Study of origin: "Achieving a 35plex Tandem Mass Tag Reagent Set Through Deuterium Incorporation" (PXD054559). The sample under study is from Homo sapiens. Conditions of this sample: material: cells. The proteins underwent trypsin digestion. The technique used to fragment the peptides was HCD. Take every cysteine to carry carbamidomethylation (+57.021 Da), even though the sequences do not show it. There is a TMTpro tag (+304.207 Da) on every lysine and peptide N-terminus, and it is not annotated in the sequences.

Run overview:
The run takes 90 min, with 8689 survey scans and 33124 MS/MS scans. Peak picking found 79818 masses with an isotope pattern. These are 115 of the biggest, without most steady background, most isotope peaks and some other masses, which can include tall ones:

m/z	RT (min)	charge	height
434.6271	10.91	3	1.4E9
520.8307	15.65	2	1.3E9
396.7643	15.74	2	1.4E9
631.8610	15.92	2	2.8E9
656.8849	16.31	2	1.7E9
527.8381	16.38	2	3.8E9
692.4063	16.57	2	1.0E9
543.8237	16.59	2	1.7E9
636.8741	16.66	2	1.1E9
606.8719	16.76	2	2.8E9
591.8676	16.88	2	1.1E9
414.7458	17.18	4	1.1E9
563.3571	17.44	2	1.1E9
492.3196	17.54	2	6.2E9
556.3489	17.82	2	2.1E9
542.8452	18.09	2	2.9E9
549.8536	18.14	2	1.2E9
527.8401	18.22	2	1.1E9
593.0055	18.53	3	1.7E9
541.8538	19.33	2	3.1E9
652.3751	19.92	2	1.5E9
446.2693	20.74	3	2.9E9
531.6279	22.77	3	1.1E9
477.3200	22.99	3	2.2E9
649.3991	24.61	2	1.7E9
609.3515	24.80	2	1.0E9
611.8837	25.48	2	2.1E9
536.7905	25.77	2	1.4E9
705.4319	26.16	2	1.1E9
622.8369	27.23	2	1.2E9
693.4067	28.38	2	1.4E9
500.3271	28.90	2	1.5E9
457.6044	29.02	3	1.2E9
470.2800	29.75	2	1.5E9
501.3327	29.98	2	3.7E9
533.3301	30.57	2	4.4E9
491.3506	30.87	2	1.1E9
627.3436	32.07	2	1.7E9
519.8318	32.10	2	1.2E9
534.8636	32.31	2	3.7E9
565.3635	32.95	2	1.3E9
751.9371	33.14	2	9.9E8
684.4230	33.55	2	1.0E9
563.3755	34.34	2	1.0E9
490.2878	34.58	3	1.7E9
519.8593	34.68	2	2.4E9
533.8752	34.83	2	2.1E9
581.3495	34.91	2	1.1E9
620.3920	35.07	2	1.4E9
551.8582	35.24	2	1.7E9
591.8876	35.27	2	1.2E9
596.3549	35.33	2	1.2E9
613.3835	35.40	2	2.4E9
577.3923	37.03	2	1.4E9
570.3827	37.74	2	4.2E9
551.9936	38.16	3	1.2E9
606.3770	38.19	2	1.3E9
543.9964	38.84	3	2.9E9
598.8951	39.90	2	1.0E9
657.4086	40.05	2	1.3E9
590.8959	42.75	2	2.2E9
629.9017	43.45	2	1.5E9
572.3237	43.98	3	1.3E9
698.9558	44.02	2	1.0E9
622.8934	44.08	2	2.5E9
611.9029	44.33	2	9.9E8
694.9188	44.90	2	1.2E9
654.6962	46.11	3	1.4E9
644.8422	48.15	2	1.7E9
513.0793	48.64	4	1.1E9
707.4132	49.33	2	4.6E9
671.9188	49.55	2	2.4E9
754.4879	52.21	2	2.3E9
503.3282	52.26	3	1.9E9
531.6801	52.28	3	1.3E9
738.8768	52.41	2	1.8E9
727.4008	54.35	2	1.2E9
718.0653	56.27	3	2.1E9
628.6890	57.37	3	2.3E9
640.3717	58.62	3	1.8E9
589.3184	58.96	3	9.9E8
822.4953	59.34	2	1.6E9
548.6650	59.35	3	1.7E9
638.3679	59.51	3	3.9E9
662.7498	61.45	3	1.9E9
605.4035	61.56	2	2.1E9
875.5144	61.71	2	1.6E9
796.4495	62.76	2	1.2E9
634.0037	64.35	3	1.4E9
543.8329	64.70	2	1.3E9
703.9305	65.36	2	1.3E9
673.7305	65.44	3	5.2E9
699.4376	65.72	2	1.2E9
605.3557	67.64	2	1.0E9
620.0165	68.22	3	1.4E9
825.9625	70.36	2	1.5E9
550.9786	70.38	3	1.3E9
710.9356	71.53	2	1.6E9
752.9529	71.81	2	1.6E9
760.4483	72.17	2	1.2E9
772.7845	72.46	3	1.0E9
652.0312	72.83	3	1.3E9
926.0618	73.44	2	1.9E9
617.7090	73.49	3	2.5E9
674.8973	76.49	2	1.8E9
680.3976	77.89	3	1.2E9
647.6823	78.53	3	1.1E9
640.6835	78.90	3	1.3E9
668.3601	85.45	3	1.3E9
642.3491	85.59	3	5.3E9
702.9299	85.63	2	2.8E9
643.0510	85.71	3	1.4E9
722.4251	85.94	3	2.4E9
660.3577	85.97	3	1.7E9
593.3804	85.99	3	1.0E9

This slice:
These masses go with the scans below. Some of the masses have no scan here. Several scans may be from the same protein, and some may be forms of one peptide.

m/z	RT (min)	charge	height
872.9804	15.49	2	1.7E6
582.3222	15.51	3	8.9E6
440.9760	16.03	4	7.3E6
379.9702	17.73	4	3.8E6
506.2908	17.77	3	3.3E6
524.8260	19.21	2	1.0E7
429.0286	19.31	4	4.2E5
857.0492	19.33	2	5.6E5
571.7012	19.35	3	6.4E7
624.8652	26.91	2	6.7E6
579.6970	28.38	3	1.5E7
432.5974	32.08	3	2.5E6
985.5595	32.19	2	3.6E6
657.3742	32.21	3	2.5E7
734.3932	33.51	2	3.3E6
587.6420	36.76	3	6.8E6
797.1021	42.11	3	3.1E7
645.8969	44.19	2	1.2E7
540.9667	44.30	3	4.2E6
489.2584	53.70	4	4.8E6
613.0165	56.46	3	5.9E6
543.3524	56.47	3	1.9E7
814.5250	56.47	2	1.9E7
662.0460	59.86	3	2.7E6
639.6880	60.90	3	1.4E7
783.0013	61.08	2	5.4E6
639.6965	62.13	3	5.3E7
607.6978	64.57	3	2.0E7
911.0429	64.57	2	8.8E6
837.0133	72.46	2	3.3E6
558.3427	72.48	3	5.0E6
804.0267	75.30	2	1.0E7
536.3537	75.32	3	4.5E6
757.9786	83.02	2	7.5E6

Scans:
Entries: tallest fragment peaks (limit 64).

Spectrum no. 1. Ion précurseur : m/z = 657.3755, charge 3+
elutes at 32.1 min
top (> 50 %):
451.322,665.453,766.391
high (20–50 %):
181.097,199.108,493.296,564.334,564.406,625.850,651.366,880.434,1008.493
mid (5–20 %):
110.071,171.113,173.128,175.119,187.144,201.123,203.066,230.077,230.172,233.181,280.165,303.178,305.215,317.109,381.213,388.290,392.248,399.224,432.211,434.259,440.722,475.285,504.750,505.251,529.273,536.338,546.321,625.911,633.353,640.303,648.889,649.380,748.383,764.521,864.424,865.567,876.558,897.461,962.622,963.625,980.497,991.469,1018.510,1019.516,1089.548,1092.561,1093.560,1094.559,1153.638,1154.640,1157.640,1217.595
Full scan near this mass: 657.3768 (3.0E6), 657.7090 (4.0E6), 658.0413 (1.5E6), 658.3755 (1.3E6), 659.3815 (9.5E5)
Candidate sequences: {"STASDNQPTVTIK": 0.99}
Protein: Endoplasmic reticulum chaperone BiP (HSPA5, P11021)
Matched peaks:
451.32  y1+
564.41  y2+
665.45  y3+
764.52  y4+
865.57  y5+
962.62  y6+
392.25  b1+
493.30  b2+
564.33  b3+
651.37  b4+
766.39  b5+
880.43  b6+
1008.49  b7+
475.29  b2-H2O+
546.32  b3-H2O+
633.35  b4-H2O+
748.38  b5-H2O+
991.47  b7-NH3+
536.34  a3+
980.50  a7+
171.11  internal PT-CO
173.13  internal TV-CO
181.10  internal PT-H2O
199.11  internal PT
201.12  internal TV
203.07  internal SD
230.08  internal DN
317.11  internal SDN
399.22  internal PTVT
305.22  whole tag
963.63  y6+ M+1

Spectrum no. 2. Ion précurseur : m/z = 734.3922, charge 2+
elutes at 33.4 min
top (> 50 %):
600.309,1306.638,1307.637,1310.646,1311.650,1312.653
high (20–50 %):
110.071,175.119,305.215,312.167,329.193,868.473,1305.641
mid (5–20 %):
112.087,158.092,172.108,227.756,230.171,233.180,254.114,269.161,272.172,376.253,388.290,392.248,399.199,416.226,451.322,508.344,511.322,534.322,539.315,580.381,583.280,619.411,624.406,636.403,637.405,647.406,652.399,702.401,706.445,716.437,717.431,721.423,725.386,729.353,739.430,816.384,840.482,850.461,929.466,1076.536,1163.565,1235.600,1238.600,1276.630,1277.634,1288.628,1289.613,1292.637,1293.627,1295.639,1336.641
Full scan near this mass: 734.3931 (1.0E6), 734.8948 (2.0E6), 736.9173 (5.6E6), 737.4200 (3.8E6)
Candidate sequences: {"SFLSEPSSPGR": 0.99}
Protein: Protein virilizer homolog (VIRMA, Q69YN4)
Matched peaks:
175.12  y1+
329.19  y3+
416.23  y4+
600.31  y6+
729.35  y7+
816.38  y8+
929.47  y9+
1076.54  y10+
392.25  b1+
539.32  b2+
652.40  b3+
739.43  b4+
868.47  b5+
158.09  y1-NH3+
312.17  y3-NH3+
399.20  y4-NH3+
583.28  y6-NH3+
721.42  b4-H2O+
850.46  b5-H2O+
511.32  a2+
624.41  a3+
840.48  a5+
725.39  prec-H2O++
112.09  imm R-NH3
305.22  whole tag

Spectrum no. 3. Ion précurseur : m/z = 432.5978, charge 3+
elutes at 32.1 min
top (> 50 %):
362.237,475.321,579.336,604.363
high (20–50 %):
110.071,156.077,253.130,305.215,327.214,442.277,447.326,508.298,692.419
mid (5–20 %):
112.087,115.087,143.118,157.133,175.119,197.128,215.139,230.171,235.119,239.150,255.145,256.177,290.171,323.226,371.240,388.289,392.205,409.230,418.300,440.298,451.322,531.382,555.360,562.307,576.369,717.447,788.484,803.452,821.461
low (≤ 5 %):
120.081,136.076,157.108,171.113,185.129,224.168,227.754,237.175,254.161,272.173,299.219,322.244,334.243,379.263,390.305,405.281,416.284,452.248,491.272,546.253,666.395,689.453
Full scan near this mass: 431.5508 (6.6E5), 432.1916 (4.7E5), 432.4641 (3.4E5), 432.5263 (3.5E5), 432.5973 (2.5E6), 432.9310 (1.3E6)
Candidate sequences: {"GIELAVRPH": 0.99}
Protein: Zinc phosphodiesterase ELAC protein 2 (ELAC2, Q9BQ52)
Matched peaks:
156.08  y1+
253.13  y2+
409.23  y3+
508.30  y4+
579.34  y5+
290.17  y5++
692.42  y6+
821.46  y7+
362.24  b1+
475.32  b2+
604.36  b3+
717.45  b4+
788.48  b5+
235.12  y2-H2O+
392.21  y3-NH3+
491.27  y4-NH3+
562.31  y5-NH3+
803.45  y7-H2O+
334.24  a1+
447.33  a2+
576.37  a3+
689.45  a4+
143.12  internal AV-CO
157.13  internal LA-CO
171.11  internal AV
185.13  internal LA
254.16  internal RP
256.18  internal VR
327.21  internal AVR
440.30  internal LAVR
110.07  imm H
112.09  imm R-NH3
305.22  whole tag

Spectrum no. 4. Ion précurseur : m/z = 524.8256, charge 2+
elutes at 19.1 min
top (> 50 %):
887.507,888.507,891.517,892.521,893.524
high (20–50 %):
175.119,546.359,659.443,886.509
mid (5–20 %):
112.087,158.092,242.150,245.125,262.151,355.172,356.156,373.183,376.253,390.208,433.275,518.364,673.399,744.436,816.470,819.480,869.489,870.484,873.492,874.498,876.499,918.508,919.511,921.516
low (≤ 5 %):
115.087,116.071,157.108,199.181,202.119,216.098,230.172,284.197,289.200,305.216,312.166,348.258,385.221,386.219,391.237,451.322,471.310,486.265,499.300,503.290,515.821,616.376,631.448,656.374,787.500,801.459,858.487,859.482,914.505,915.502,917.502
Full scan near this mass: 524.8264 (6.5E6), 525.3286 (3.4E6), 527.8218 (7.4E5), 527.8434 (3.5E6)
Candidate sequences: {"AGLLQSR": 0.70, "AGLIQSR": 0.30}
Protein: Protein transport protein Sec24B (SEC24B, O95487) (or a close relative)
Matched peaks for the first candidate:
175.12  y1+
262.15  y2+
390.21  y3+
503.29  y4+
616.38  y5+
673.40  y6+
376.25  b1+
433.28  b2+
546.36  b3+
659.44  b4+
787.50  b5+
157.11  y1-H2O+
158.09  y1-NH3+
245.13  y2-NH3+
373.18  y3-NH3+
486.27  y4-NH3+
656.37  y6-NH3+
348.26  a1+
518.36  a3+
631.45  a4+
515.82  prec-H2O++
284.20  internal GLL
112.09  imm R-NH3
305.22  whole tag

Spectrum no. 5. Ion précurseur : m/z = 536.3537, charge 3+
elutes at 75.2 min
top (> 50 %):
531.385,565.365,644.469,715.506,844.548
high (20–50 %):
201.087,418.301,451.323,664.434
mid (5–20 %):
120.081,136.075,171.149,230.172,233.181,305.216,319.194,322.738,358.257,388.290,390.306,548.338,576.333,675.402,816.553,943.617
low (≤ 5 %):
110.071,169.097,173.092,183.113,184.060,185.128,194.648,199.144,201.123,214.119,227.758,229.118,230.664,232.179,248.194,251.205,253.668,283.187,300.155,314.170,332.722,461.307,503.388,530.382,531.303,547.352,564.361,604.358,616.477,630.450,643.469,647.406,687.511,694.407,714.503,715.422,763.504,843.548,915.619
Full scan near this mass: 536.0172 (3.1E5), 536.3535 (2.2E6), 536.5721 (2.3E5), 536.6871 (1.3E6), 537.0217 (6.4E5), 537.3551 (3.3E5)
Candidate sequences: {"IIIAEVVNK": 0.99}
Protein: Unconventional myosin-Ib (MYO1B, O43795)
Matched peaks:
451.32  y1+
565.37  y2+
283.19  y2++
664.43  y3+
332.72  y3++
763.50  y4+
418.30  b1+
531.39  b2+
644.47  b3+
715.51  b4+
844.55  b5+
943.62  b6+
547.35  y2-H2O+
548.34  y2-NH3+
647.41  y3-NH3+
390.31  a1+
503.39  a2+
616.48  a3+
687.51  a4+
816.55  a5+
915.62  a6+
171.15  internal VV-CO
173.09  internal AE-CO
185.13  internal IA
199.14  internal VV
201.09  internal AE
201.12  internal EV-CO
214.12  internal VN
229.12  internal EV
300.16  internal AEV
314.17  internal IAE
305.22  whole tag

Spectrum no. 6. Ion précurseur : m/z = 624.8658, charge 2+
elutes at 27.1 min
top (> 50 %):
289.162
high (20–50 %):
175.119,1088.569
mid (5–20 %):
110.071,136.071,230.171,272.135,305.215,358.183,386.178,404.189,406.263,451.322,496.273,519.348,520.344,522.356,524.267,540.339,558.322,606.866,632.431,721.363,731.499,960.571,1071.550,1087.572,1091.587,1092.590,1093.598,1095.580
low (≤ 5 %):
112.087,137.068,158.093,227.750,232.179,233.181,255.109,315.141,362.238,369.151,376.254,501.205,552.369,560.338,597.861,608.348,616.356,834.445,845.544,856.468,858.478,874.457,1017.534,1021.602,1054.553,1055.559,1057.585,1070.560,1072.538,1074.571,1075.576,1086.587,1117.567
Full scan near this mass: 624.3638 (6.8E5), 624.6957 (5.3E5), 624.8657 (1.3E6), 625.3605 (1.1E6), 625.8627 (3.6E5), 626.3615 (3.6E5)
Candidate sequences: {"TLLVNN[Deamidated]NR": 0.99}
Protein: U2 small nuclear ribonucleoprotein A' (SNRPA1, P09661)
Matched peaks:
175.12  y1+
289.16  y2+
404.19  y3+
406.26  b1+
519.35  b2+
632.43  b3+
731.50  b4+
845.54  b5+
960.57  b6+
158.09  y1-NH3+
272.14  y2-NH3+
386.18  y3-H2O+
501.21  y4-NH3+
1057.59  b7-NH3+
616.36  prec-NH3++
112.09  imm R-NH3
305.22  whole tag

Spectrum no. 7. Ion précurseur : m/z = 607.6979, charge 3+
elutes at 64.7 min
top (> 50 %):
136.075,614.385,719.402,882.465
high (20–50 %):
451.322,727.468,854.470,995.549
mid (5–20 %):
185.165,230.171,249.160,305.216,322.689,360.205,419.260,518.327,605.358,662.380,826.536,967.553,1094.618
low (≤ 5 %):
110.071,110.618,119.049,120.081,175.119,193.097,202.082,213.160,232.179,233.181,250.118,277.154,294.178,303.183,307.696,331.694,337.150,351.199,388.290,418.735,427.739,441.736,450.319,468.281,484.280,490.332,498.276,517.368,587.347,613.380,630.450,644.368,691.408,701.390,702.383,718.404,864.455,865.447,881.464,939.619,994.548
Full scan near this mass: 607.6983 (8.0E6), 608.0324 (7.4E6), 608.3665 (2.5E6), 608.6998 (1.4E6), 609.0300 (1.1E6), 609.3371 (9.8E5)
Candidate sequences: {"NVSGGYLVLYK": 0.99}
Protein: Dual E2 ubiquitin-conjugating enzyme/E3 ubiquitin-protein ligase BIRC6 (BIRC6, Q9NR09)
Matched peaks:
451.32  y1+
614.39  y2+
307.70  y2++
727.47  y3+
826.54  y4+
939.62  y5+
468.28  y10+++
419.26  b1+
518.33  b2+
605.36  b3+
662.38  b4+
719.40  b5+
882.47  b6+
995.55  b7+
1094.62  b8+
587.35  b3-H2O+
644.37  b4-H2O+
701.39  b5-H2O+
864.46  b6-H2O+
490.33  a2+
691.41  a5+
854.47  a6+
967.55  a7+
185.17  internal LV-CO
202.08  internal SGG
213.16  internal LV
249.16  internal YL-CO
277.15  internal YL
136.08  imm Y
305.22  whole tag

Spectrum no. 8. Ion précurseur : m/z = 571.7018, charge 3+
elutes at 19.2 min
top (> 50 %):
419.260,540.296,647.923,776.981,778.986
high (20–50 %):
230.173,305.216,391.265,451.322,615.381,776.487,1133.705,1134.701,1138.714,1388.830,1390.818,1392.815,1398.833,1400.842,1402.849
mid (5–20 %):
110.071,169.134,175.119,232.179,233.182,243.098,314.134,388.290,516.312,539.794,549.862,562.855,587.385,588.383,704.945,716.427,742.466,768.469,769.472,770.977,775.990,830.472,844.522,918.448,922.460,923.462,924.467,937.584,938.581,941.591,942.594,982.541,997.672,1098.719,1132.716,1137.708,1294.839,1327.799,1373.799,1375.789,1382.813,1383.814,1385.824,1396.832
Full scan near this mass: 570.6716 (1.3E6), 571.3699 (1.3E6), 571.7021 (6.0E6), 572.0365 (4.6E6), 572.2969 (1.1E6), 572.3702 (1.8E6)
Candidate sequences: {"NPVTNKK": 0.99}
Protein: U2 small nuclear ribonucleoprotein A' (SNRPA1, P09661)
Matched peaks:
451.32  y1+
997.67  y3+
1098.72  y4+
549.86  y4++
1294.84  y6+
647.92  y6++
419.26  b1+
516.31  b2+
615.38  b3+
716.43  b4+
830.47  b5+
391.27  a1+
587.39  a3+
844.52  internal PVTNK
305.22  whole tag

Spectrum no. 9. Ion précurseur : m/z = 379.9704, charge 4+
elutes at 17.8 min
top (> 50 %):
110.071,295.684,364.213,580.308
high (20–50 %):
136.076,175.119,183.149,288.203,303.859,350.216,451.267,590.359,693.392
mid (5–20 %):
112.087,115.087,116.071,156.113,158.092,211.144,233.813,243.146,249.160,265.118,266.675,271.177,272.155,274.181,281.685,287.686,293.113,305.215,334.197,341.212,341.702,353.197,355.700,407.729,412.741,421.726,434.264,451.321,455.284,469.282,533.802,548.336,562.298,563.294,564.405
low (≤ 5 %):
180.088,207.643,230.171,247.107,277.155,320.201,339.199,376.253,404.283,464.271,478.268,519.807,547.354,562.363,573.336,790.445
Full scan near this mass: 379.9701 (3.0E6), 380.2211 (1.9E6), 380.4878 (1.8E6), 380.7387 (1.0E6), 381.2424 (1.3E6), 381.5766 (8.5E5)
Candidate sequences: {"ERHPLEYLR": 0.99}
Protein: Asparaginyl-tRNA synthetase (NARS2, Q96I59)
Matched peaks:
175.12  y1+
288.20  y2+
451.27  y3+
580.31  y4+
693.39  y5+
790.45  y6+
434.26  b1+
590.36  b2+
295.68  b2++
364.21  b3++
243.15  b3+++
412.74  b4++
469.28  b5++
533.80  b6++
158.09  y1-NH3+
271.18  y2-NH3+
562.30  y4-H2O+
573.34  b2-NH3+
355.70  b3-NH3++
562.36  a2+
183.15  internal PL-CO
211.14  internal PL
249.16  internal YL-CO
265.12  internal EY-CO
277.16  internal YL
293.11  internal EY
110.07  imm H
112.09  imm R-NH3
136.08  imm Y
305.22  whole tag

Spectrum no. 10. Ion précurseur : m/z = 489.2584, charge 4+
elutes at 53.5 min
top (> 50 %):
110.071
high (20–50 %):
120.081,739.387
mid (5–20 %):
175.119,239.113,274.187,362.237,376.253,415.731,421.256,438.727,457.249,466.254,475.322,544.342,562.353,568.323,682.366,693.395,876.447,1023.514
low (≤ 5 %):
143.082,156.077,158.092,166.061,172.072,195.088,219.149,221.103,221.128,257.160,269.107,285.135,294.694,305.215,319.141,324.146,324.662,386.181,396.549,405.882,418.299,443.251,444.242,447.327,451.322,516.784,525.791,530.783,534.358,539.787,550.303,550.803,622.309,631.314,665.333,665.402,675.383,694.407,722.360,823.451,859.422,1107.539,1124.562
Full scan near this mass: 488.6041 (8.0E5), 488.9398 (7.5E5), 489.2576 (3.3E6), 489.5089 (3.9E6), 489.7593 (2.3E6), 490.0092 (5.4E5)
Candidate sequences: {"GLSMHTFHGNFFVR": 0.99}
Protein: Protein transport protein Sec24B (SEC24B, O95487)
Matched peaks:
175.12  y1+
274.19  y2+
421.26  y3+
568.32  y4+
682.37  y5+
739.39  y6+
876.45  y7+
438.73  y7++
1023.51  y8+
1124.56  y9+
631.31  y10++
362.24  b1+
475.32  b2+
562.35  b3+
693.40  b4+
415.73  b5++
466.25  b6++
539.79  b7++
405.88  b8+++
158.09  y1-NH3+
257.16  y2-NH3+
665.33  y5-NH3+
722.36  y6-NH3+
859.42  y7-NH3+
1107.54  y9-NH3+
622.31  y10-H2O++
544.34  b3-H2O+
675.38  b4-H2O+
457.25  b6-H2O++
530.78  b7-H2O++
447.33  a2+
534.36  a3+
665.40  a4+
172.07  internal GN
195.09  internal HG
221.10  internal HT-H2O
239.11  internal HT
269.11  internal MH
285.14  internal FH
319.14  internal GNF
386.18  internal HTF
110.07  imm H
120.08  imm F
305.22  whole tag

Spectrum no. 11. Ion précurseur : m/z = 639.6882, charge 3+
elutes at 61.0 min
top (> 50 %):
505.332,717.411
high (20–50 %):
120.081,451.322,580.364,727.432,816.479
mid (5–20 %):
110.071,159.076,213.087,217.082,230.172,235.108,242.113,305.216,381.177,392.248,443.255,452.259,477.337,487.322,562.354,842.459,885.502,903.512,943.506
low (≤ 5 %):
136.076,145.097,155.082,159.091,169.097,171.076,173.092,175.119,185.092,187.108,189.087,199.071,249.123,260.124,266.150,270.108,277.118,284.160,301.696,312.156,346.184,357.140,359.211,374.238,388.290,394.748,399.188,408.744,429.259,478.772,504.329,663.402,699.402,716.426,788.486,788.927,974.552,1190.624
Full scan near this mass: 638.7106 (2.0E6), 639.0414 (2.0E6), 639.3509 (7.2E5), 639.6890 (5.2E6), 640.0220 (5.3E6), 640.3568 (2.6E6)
Candidate sequences: {"SLPDVSATDFEK": 0.99}
Protein: Ketohexokinase (KHK, P50053)
Matched peaks:
451.32  y1+
580.36  y2+
727.43  y3+
842.46  y4+
943.51  y5+
392.25  b1+
505.33  b2+
717.41  b4+
816.48  b5+
903.51  b6+
974.55  b7+
1190.62  b9+
562.35  y2-H2O+
487.32  b2-H2O+
699.40  b4-H2O+
885.50  b6-H2O+
477.34  a2+
788.49  a5+
145.10  internal AT-CO
155.08  internal AT-H2O
159.08  internal SA
169.10  internal VS-H2O
173.09  internal AT
185.09  internal PD-CO
187.11  internal VS
189.09  internal TD-CO
199.07  internal TD-H2O
213.09  internal PD
217.08  internal TD
242.11  internal SAT-H2O
249.12  internal FE-CO
260.12  internal SAT
277.12  internal FE
312.16  internal PDV
399.19  internal PDVS
120.08  imm F
305.22  whole tag

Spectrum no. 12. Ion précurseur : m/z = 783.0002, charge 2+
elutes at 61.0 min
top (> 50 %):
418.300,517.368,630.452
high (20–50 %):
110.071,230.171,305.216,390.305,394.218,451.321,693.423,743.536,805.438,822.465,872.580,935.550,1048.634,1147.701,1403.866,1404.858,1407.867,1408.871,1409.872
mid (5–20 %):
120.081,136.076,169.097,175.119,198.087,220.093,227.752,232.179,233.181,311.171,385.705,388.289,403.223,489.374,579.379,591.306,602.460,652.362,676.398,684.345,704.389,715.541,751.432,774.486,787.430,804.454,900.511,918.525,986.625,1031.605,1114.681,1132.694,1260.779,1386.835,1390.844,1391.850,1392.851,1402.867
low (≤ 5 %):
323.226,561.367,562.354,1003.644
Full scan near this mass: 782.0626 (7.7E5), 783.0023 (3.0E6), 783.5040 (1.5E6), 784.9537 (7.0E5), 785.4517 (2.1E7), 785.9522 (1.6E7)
Candidate sequences: {"LVLLENQK": 0.99}
Protein: Peregrin (BRPF1, P55201)
Matched peaks:
451.32  y1+
579.38  y2+
693.42  y3+
822.47  y4+
935.55  y5+
1048.63  y6+
1147.70  y7+
418.30  b1+
517.37  b2+
630.45  b3+
743.54  b4+
872.58  b5+
986.63  b6+
1114.68  b7+
561.37  y2-H2O+
562.35  y2-NH3+
676.40  y3-NH3+
804.45  y4-H2O+
805.44  y4-NH3+
403.22  y4-NH3++
918.53  y5-NH3+
1031.61  y6-NH3+
390.31  a1+
489.37  a2+
602.46  a3+
715.54  a4+
774.49  prec-NH3++
305.22  whole tag

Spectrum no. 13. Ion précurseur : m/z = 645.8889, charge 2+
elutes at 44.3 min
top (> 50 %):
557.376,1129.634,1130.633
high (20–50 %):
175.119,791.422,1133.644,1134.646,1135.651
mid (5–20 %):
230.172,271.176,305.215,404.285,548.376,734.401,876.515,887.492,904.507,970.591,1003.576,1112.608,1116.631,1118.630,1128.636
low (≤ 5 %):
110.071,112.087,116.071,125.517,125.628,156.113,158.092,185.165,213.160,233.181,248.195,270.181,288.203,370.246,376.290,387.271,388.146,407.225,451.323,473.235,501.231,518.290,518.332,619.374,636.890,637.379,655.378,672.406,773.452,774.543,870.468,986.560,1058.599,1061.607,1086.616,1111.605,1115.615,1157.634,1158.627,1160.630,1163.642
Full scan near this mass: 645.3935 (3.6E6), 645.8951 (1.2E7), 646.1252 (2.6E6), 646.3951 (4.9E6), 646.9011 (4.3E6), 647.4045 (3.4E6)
Candidate sequences: {"VNTDGLVLR": 0.99}
Protein: Protein virilizer homolog (VIRMA, Q69YN4)
Matched peaks:
175.12  y1+
288.20  y2+
387.27  y3+
557.38  y5+
672.41  y6+
773.45  y7+
887.49  y8+
404.29  b1+
619.37  b3+
734.40  b4+
791.42  b5+
904.51  b6+
1003.58  b7+
158.09  y1-NH3+
271.18  y2-NH3+
370.25  y3-NH3+
655.38  y6-NH3+
870.47  y8-NH3+
376.29  a1+
876.52  a6+
636.89  prec-H2O++
637.38  prec-NH3++
185.17  internal LV-CO
213.16  internal LV
270.18  internal GLV
388.15  internal NTDG
112.09  imm R-NH3
305.22  whole tag

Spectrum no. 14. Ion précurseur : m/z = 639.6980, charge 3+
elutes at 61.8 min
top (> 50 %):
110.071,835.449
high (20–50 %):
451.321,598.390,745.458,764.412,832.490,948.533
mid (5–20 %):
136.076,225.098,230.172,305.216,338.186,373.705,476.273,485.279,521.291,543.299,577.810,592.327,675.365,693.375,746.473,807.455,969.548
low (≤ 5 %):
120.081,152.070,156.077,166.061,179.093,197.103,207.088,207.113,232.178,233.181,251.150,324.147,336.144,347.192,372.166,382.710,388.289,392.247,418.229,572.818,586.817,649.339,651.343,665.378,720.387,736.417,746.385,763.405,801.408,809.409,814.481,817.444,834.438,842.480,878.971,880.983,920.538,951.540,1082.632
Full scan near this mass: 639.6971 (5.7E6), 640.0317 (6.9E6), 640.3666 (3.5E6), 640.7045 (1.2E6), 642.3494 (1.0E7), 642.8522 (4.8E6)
Candidate sequences: {"SEATAAIHSFFK": 0.99}
Protein: Asparaginyl-tRNA synthetase (NARS2, Q96I59)
Matched peaks:
451.32  y1+
598.39  y2+
745.46  y3+
832.49  y4+
969.55  y5+
485.28  y5++
1082.63  y6+
392.25  b1+
521.29  b2+
592.33  b3+
693.38  b4+
764.41  b5+
835.45  b6+
948.53  b7+
543.30  b8++
586.82  b9++
814.48  y4-H2O+
951.54  y5-H2O+
476.27  y5-H2O++
675.37  b4-H2O+
817.44  b6-H2O+
577.81  b9-H2O++
651.34  b10-H2O++
665.38  a4+
736.42  a5+
807.46  a6+
920.54  a7+
197.10  internal HS-CO
207.09  internal HS-H2O
225.10  internal HS
251.15  internal IH
372.17  internal HSF
110.07  imm H
120.08  imm F
305.22  whole tag

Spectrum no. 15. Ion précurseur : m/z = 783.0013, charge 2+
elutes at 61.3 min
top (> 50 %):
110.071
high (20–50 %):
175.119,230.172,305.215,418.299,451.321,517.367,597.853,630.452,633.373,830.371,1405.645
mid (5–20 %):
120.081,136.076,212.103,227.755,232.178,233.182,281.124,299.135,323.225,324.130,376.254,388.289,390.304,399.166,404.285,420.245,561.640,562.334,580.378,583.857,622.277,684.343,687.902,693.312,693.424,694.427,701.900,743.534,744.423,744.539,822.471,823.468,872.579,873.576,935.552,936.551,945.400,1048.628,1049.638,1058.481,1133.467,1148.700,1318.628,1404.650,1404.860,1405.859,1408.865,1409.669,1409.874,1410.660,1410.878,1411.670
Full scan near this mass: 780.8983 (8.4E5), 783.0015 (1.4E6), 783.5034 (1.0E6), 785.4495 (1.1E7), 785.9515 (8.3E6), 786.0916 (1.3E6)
Same precursor as scan 12 and at about the same time. Shared peaks include that scan's b3+, b4+, b5+, y1+, y3+, y4+, y5+ and y6+.
Candidate sequences: {"LVLLENQK": 0.99}
Protein: Peregrin (BRPF1, P55201)
Matched peaks:
451.32  y1+
693.42  y3+
822.47  y4+
935.55  y5+
1048.63  y6+
418.30  b1+
517.37  b2+
630.45  b3+
743.53  b4+
872.58  b5+
390.30  a1+
305.22  whole tag
936.55  y5+ M+1

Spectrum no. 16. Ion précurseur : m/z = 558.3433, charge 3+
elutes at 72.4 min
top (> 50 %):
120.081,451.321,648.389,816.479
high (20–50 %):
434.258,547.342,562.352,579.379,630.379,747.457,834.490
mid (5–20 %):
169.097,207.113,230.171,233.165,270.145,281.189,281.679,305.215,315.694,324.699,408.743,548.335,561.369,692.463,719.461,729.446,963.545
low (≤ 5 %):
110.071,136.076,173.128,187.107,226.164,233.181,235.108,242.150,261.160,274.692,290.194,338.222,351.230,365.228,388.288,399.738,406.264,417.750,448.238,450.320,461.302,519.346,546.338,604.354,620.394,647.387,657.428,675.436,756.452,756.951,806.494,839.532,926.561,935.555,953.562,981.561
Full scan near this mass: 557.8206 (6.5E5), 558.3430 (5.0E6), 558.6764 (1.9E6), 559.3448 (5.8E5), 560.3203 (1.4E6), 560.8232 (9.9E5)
Candidate sequences: {"EITVSFLQK": 0.99}
Protein: Hyaluronan mediated motility receptor (HMMR, O75330)
Matched peaks:
451.32  y1+
226.16  y1++
579.38  y2+
290.19  y2++
692.46  y3+
839.53  y4+
926.56  y5+
434.26  b1+
547.34  b2+
648.39  b3+
747.46  b4+
834.49  b5+
981.56  b6+
561.37  y2-H2O+
562.35  y2-NH3+
281.68  y2-NH3++
675.44  y3-NH3+
338.22  y3-NH3++
630.38  b3-H2O+
729.45  b4-H2O+
816.48  b5-H2O+
963.55  b6-H2O+
406.26  a1+
519.35  a2+
719.46  a4+
806.49  a5+
953.56  a6+
169.10  internal VS-H2O
187.11  internal VS
207.11  internal SF-CO
233.17  internal FL-CO
235.11  internal SF
242.15  internal LQ
261.16  internal FL
120.08  imm F
305.22  whole tag

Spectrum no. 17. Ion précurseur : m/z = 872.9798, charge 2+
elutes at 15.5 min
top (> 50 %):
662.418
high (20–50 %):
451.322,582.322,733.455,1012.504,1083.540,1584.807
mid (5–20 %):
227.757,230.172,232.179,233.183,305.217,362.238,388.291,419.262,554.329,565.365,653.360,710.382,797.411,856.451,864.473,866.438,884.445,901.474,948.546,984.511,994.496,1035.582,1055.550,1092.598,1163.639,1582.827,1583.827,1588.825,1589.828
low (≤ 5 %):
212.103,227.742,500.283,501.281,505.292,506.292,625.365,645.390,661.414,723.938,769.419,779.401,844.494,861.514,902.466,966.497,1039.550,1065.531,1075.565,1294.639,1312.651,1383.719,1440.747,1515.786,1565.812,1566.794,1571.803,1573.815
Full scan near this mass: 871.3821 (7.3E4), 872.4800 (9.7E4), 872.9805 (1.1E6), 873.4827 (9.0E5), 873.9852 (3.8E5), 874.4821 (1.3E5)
Candidate sequences: {"GGYAGSSQAPNK": 0.99}
Protein: Ubiquitin-associated protein 2 (UBAP2, Q5T6F2)
Matched peaks:
451.32  y1+
565.37  y2+
662.42  y3+
733.46  y4+
861.51  y5+
948.55  y6+
1035.58  y7+
1092.60  y8+
1163.64  y9+
1383.72  y11+
362.24  b1+
419.26  b2+
582.32  b3+
653.36  b4+
710.38  b5+
797.41  b6+
884.45  b7+
1012.50  b8+
1083.54  b9+
1294.64  b11+
645.39  y3-NH3+
844.49  y5-NH3+
1075.57  y8-NH3+
779.40  b6-H2O+
866.44  b7-H2O+
994.50  b8-H2O+
1065.53  b9-H2O+
554.33  a3+
625.37  a4+
769.42  a6+
856.45  a7+
984.51  a8+
1055.55  a9+
864.47  prec-NH3++
212.10  internal PN
305.22  whole tag

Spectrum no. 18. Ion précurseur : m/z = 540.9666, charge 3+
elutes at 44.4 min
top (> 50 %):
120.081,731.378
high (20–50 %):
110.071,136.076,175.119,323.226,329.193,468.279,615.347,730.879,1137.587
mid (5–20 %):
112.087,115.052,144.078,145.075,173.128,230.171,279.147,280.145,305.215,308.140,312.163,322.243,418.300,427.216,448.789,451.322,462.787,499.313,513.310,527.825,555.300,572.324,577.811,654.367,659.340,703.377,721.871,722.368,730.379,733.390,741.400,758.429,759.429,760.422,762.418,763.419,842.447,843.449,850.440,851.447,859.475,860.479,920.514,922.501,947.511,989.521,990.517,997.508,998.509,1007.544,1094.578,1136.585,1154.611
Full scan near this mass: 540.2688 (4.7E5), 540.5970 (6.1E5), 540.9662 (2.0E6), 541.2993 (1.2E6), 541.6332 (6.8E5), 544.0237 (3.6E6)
Candidate sequences: {"YFFTSVSRPGR": 0.99}
Protein: HLA class I histocompatibility antigen, A alpha chain (HLA-A, P04439)
Matched peaks:
175.12  y1+
329.19  y3+
572.32  y5+
758.43  y7+
859.48  y8+
468.28  b1+
615.35  b2+
762.42  b3+
1136.59  b7+
312.16  y3-NH3+
555.30  y5-NH3+
654.37  y6-NH3+
741.40  y7-NH3+
842.45  y8-NH3+
989.52  y9-NH3+
112.09  imm R-NH3
120.08  imm F
136.08  imm Y
305.22  whole tag
843.45  y8-NH3+ M+1
860.48  y8+ M+1

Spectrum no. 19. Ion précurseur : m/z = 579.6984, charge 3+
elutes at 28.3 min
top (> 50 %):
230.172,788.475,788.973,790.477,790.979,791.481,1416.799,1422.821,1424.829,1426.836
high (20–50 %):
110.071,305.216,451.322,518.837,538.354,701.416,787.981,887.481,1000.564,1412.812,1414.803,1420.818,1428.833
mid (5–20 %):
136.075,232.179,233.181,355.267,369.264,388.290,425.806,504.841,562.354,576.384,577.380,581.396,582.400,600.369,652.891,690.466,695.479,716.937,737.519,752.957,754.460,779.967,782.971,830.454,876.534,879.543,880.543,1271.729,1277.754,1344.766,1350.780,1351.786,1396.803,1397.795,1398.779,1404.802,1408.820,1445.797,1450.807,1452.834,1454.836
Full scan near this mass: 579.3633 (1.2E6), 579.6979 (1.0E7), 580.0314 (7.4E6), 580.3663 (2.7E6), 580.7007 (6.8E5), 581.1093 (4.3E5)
Candidate sequences: {"KLGEYSK": 0.99}
Protein: Dual E2 ubiquitin-conjugating enzyme/E3 ubiquitin-protein ligase BIRC6 (BIRC6, Q9NR09)
Matched peaks:
451.32  y1+
538.35  y2+
701.42  y3+
830.45  y4+
887.48  y5+
1000.56  y6+
737.52  b1+
369.26  b1++
425.81  b2++
518.84  b4++
600.37  b5++
136.08  imm Y
305.22  whole tag

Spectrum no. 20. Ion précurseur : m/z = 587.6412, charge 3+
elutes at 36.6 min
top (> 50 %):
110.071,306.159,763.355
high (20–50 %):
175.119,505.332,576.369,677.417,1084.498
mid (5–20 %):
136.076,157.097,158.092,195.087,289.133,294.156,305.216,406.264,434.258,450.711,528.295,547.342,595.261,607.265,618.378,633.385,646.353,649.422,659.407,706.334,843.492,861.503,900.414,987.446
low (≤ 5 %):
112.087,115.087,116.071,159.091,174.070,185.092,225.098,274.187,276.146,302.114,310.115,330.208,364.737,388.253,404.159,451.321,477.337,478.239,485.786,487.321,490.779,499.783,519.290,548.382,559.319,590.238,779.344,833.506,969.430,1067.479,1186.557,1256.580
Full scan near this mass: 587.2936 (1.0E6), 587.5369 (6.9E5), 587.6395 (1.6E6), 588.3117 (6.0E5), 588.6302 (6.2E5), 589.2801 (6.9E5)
Candidate sequences: {"TVATPSHGVWDMR": 0.99}
Protein: Protein argonaute-3 (AGO3, Q9H9G7)
Matched peaks:
175.12  y1+
306.16  y2+
607.27  y4+
706.33  y5+
763.36  y6+
900.41  y7+
450.71  y7++
987.45  y8+
1084.50  y9+
1256.58  y11+
406.26  b1+
505.33  b2+
576.37  b3+
677.42  b4+
861.50  b6+
499.78  b7++
528.30  b8++
158.09  y1-NH3+
289.13  y2-NH3+
404.16  y3-NH3+
590.24  y4-NH3+
969.43  y8-H2O+
1067.48  y9-NH3+
487.32  b2-H2O+
659.41  b4-H2O+
843.49  b6-H2O+
490.78  b7-H2O++
519.29  b8-H2O++
477.34  a2+
649.42  a4+
833.51  a6+
157.10  internal GV
185.09  internal PS
195.09  internal HG
225.10  internal SH
294.16  internal HGV
302.11  internal WD
478.24  internal PSHGV
110.07  imm H
112.09  imm R-NH3
159.09  imm W
305.22  whole tag

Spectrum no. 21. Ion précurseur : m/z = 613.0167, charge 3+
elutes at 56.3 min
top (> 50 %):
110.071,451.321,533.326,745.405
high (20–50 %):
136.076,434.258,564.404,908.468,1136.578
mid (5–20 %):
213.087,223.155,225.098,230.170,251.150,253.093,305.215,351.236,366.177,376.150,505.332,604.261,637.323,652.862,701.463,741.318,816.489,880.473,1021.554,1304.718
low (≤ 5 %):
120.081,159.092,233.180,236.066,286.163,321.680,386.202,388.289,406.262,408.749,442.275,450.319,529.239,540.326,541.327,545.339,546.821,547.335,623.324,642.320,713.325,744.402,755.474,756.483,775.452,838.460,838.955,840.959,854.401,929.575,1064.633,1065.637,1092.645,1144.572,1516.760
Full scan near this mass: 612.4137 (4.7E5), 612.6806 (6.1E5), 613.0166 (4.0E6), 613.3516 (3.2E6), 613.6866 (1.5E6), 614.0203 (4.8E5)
Candidate sequences: {"EVPDYLDHIK": 0.99}
Protein: Peregrin (BRPF1, P55201) (or a close relative)
Matched peaks:
451.32  y1+
564.40  y2+
701.46  y3+
351.24  y3++
816.49  y4+
408.75  y4++
929.58  y5+
1092.65  y6+
546.82  y6++
1304.72  y8+
652.86  y8++
434.26  b1+
533.33  b2+
745.41  b4+
908.47  b5+
1021.55  b6+
1136.58  b7+
637.32  b8++
406.26  a1+
505.33  a2+
880.47  a5+
213.09  internal PD
223.16  internal HI-CO
225.10  internal DH-CO
251.15  internal HI
253.09  internal DH
366.18  internal LDH
376.15  internal PDY
529.24  internal YLDH
604.26  internal PDYLD
741.32  internal PDYLDH
110.07  imm H
136.08  imm Y
305.22  whole tag

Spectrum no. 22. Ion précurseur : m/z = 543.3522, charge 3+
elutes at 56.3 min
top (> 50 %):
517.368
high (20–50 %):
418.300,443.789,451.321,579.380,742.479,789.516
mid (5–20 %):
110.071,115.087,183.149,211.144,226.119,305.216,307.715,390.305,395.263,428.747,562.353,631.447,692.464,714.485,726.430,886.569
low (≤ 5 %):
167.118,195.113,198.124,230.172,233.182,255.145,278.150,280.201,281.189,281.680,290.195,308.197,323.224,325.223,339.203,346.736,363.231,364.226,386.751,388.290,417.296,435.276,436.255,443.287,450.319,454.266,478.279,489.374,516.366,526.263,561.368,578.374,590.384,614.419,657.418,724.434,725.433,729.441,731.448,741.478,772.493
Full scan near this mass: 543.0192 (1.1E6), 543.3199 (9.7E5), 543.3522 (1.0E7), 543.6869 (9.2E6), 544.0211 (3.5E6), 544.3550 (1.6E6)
Candidate sequences: {"IVPQPPLQK": 0.99}
Protein: Protein transport protein Sec24B (SEC24B, O95487)
Matched peaks:
451.32  y1+
579.38  y2+
290.20  y2++
692.46  y3+
346.74  y3++
789.52  y4+
395.26  y4++
886.57  y5+
443.79  y5++
418.30  b1+
517.37  b2+
614.42  b3+
742.48  b4+
561.37  y2-H2O+
562.35  y2-NH3+
281.68  y2-NH3++
772.49  y4-NH3+
386.75  y4-NH3++
435.28  y5-NH3++
390.31  a1+
489.37  a2+
714.49  a4+
167.12  internal PP-CO
183.15  internal PL-CO
195.11  internal PP
198.12  internal PQ-CO
211.14  internal PL
226.12  internal PQ
308.20  internal PPL
339.20  internal PLQ
436.26  internal QPPL
305.22  whole tag

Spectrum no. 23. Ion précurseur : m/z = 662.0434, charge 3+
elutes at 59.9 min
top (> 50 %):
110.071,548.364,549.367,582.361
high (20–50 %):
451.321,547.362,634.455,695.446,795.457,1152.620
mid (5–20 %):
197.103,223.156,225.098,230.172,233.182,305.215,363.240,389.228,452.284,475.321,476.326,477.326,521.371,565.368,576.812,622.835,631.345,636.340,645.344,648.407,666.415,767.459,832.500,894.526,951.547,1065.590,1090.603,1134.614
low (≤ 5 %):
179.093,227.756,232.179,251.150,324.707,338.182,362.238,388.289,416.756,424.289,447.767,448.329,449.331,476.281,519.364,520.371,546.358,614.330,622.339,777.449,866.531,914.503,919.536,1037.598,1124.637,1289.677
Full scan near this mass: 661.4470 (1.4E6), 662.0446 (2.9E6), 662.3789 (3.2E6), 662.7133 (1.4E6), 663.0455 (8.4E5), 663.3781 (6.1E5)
Candidate sequences: {"FLTEVGNSHIMK": 0.99}
Protein: Dual E2 ubiquitin-conjugating enzyme/E3 ubiquitin-protein ligase BIRC6 (BIRC6, Q9NR09)
Matched peaks:
451.32  y1+
582.36  y2+
695.45  y3+
832.50  y4+
416.76  y4++
919.54  y5+
1090.60  y7+
452.28  b1+
565.37  b2+
666.42  b3+
795.46  b4+
894.53  b5+
951.55  b6+
1065.59  b7+
1152.62  b8+
1289.68  b9+
645.34  b9++
547.36  b2-H2O+
648.41  b3-H2O+
777.45  b4-H2O+
1134.61  b8-H2O+
636.34  b9-H2O++
424.29  a1+
767.46  a4+
866.53  a5+
1037.60  a7+
197.10  internal SH-CO
223.16  internal HI-CO
225.10  internal SH
251.15  internal HI
338.18  internal SHI
110.07  imm H
305.22  whole tag

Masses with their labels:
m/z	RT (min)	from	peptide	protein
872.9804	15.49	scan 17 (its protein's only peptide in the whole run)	GGYAGSSQAPNK	UBAP2 (rests on one peptide)
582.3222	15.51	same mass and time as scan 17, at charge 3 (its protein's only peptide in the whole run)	GGYAGSSQAPNK	UBAP2 (rests on one peptide)
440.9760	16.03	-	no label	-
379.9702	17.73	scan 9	ERHPLEYLR	NARS2
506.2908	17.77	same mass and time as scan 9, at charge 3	ERHPLEYLR	NARS2
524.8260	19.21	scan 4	AGLLQSR (I or L uncertain)	SEC24B (or a close relative)
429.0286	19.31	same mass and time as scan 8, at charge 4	NPVTNKK	SNRPA1
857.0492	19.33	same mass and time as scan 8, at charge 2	NPVTNKK	SNRPA1
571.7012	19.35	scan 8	NPVTNKK	SNRPA1
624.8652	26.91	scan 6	TLLVNN[Deamidated]NR	SNRPA1
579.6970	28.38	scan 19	KLGEYSK	BIRC6
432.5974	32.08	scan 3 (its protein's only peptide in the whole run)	GIELAVRPH	ELAC2 (rests on one peptide)
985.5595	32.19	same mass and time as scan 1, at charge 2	STASDNQPTVTIK	HSPA5
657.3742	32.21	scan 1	STASDNQPTVTIK	HSPA5
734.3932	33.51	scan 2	SFLSEPSSPGR	VIRMA
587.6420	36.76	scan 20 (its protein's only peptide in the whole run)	TVATPSHGVWDMR	AGO3 (rests on one peptide)
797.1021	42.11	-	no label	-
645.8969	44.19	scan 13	VNTDGLVLR	VIRMA
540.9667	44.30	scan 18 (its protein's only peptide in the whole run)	YFFTSVSRPGR	HLA-A (rests on one peptide)
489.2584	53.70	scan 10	GLSMHTFHGNFFVR	SEC24B
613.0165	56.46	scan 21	EVPDYLDHIK	BRPF1 (or a close relative)
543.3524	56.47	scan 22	IVPQPPLQK	SEC24B
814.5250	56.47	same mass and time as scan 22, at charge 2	IVPQPPLQK	SEC24B
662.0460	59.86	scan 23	FLTEVGNSHIMK	BIRC6
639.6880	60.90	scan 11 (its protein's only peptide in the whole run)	SLPDVSATDFEK	KHK (rests on one peptide)
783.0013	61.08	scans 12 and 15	LVLLENQK	BRPF1
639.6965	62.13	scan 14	SEATAAIHSFFK	NARS2
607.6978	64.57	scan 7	NVSGGYLVLYK	BIRC6
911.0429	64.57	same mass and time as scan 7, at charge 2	NVSGGYLVLYK	BIRC6
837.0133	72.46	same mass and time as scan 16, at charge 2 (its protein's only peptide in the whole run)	EITVSFLQK	HMMR (rests on one peptide)
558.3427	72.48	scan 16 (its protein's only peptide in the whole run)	EITVSFLQK	HMMR (rests on one peptide)
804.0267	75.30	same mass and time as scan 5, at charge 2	IIIAEVVNK	MYO1B
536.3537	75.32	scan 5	IIIAEVVNK	MYO1B
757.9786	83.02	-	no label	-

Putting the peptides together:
- Scans 2 and 13: 2 peptides of Protein virilizer homolog (VIRMA, Q69YN4). These scans cover residues 106-114 and 1572-1582 of its 1812 residues.
- Scans 4, 10 and 22: 3 peptides of Protein transport protein Sec24B (SEC24B, O95487). These scans cover residues 820-826, 931-944 and 1139-1147 of its 1268 residues. 1 of the peptides could also come from a close relative.
- Scans 6 and 8: 2 peptides of U2 small nuclear ribonucleoprotein A' (SNRPA1, P09661). These scans cover residues 68-75 and 123-129 of its 255 residues.
- Scans 7, 19 and 23: 3 peptides of Dual E2 ubiquitin-conjugating enzyme/E3 ubiquitin-protein ligase BIRC6 (BIRC6, Q9NR09). These scans cover residues 819-829, 3689-3700 and 4503-4509 of its 4857 residues.
- Scans 9 and 14: 2 peptides of Asparaginyl-tRNA synthetase (NARS2, Q96I59). These scans cover residues 132-140 and 160-171 of its 477 residues.
- Scans 12, 15 and 21: 2 peptides of Peregrin (BRPF1, P55201). These scans cover residues 661-670 and 771-778 of its 1214 residues. 1 of the peptides could also come from a close relative.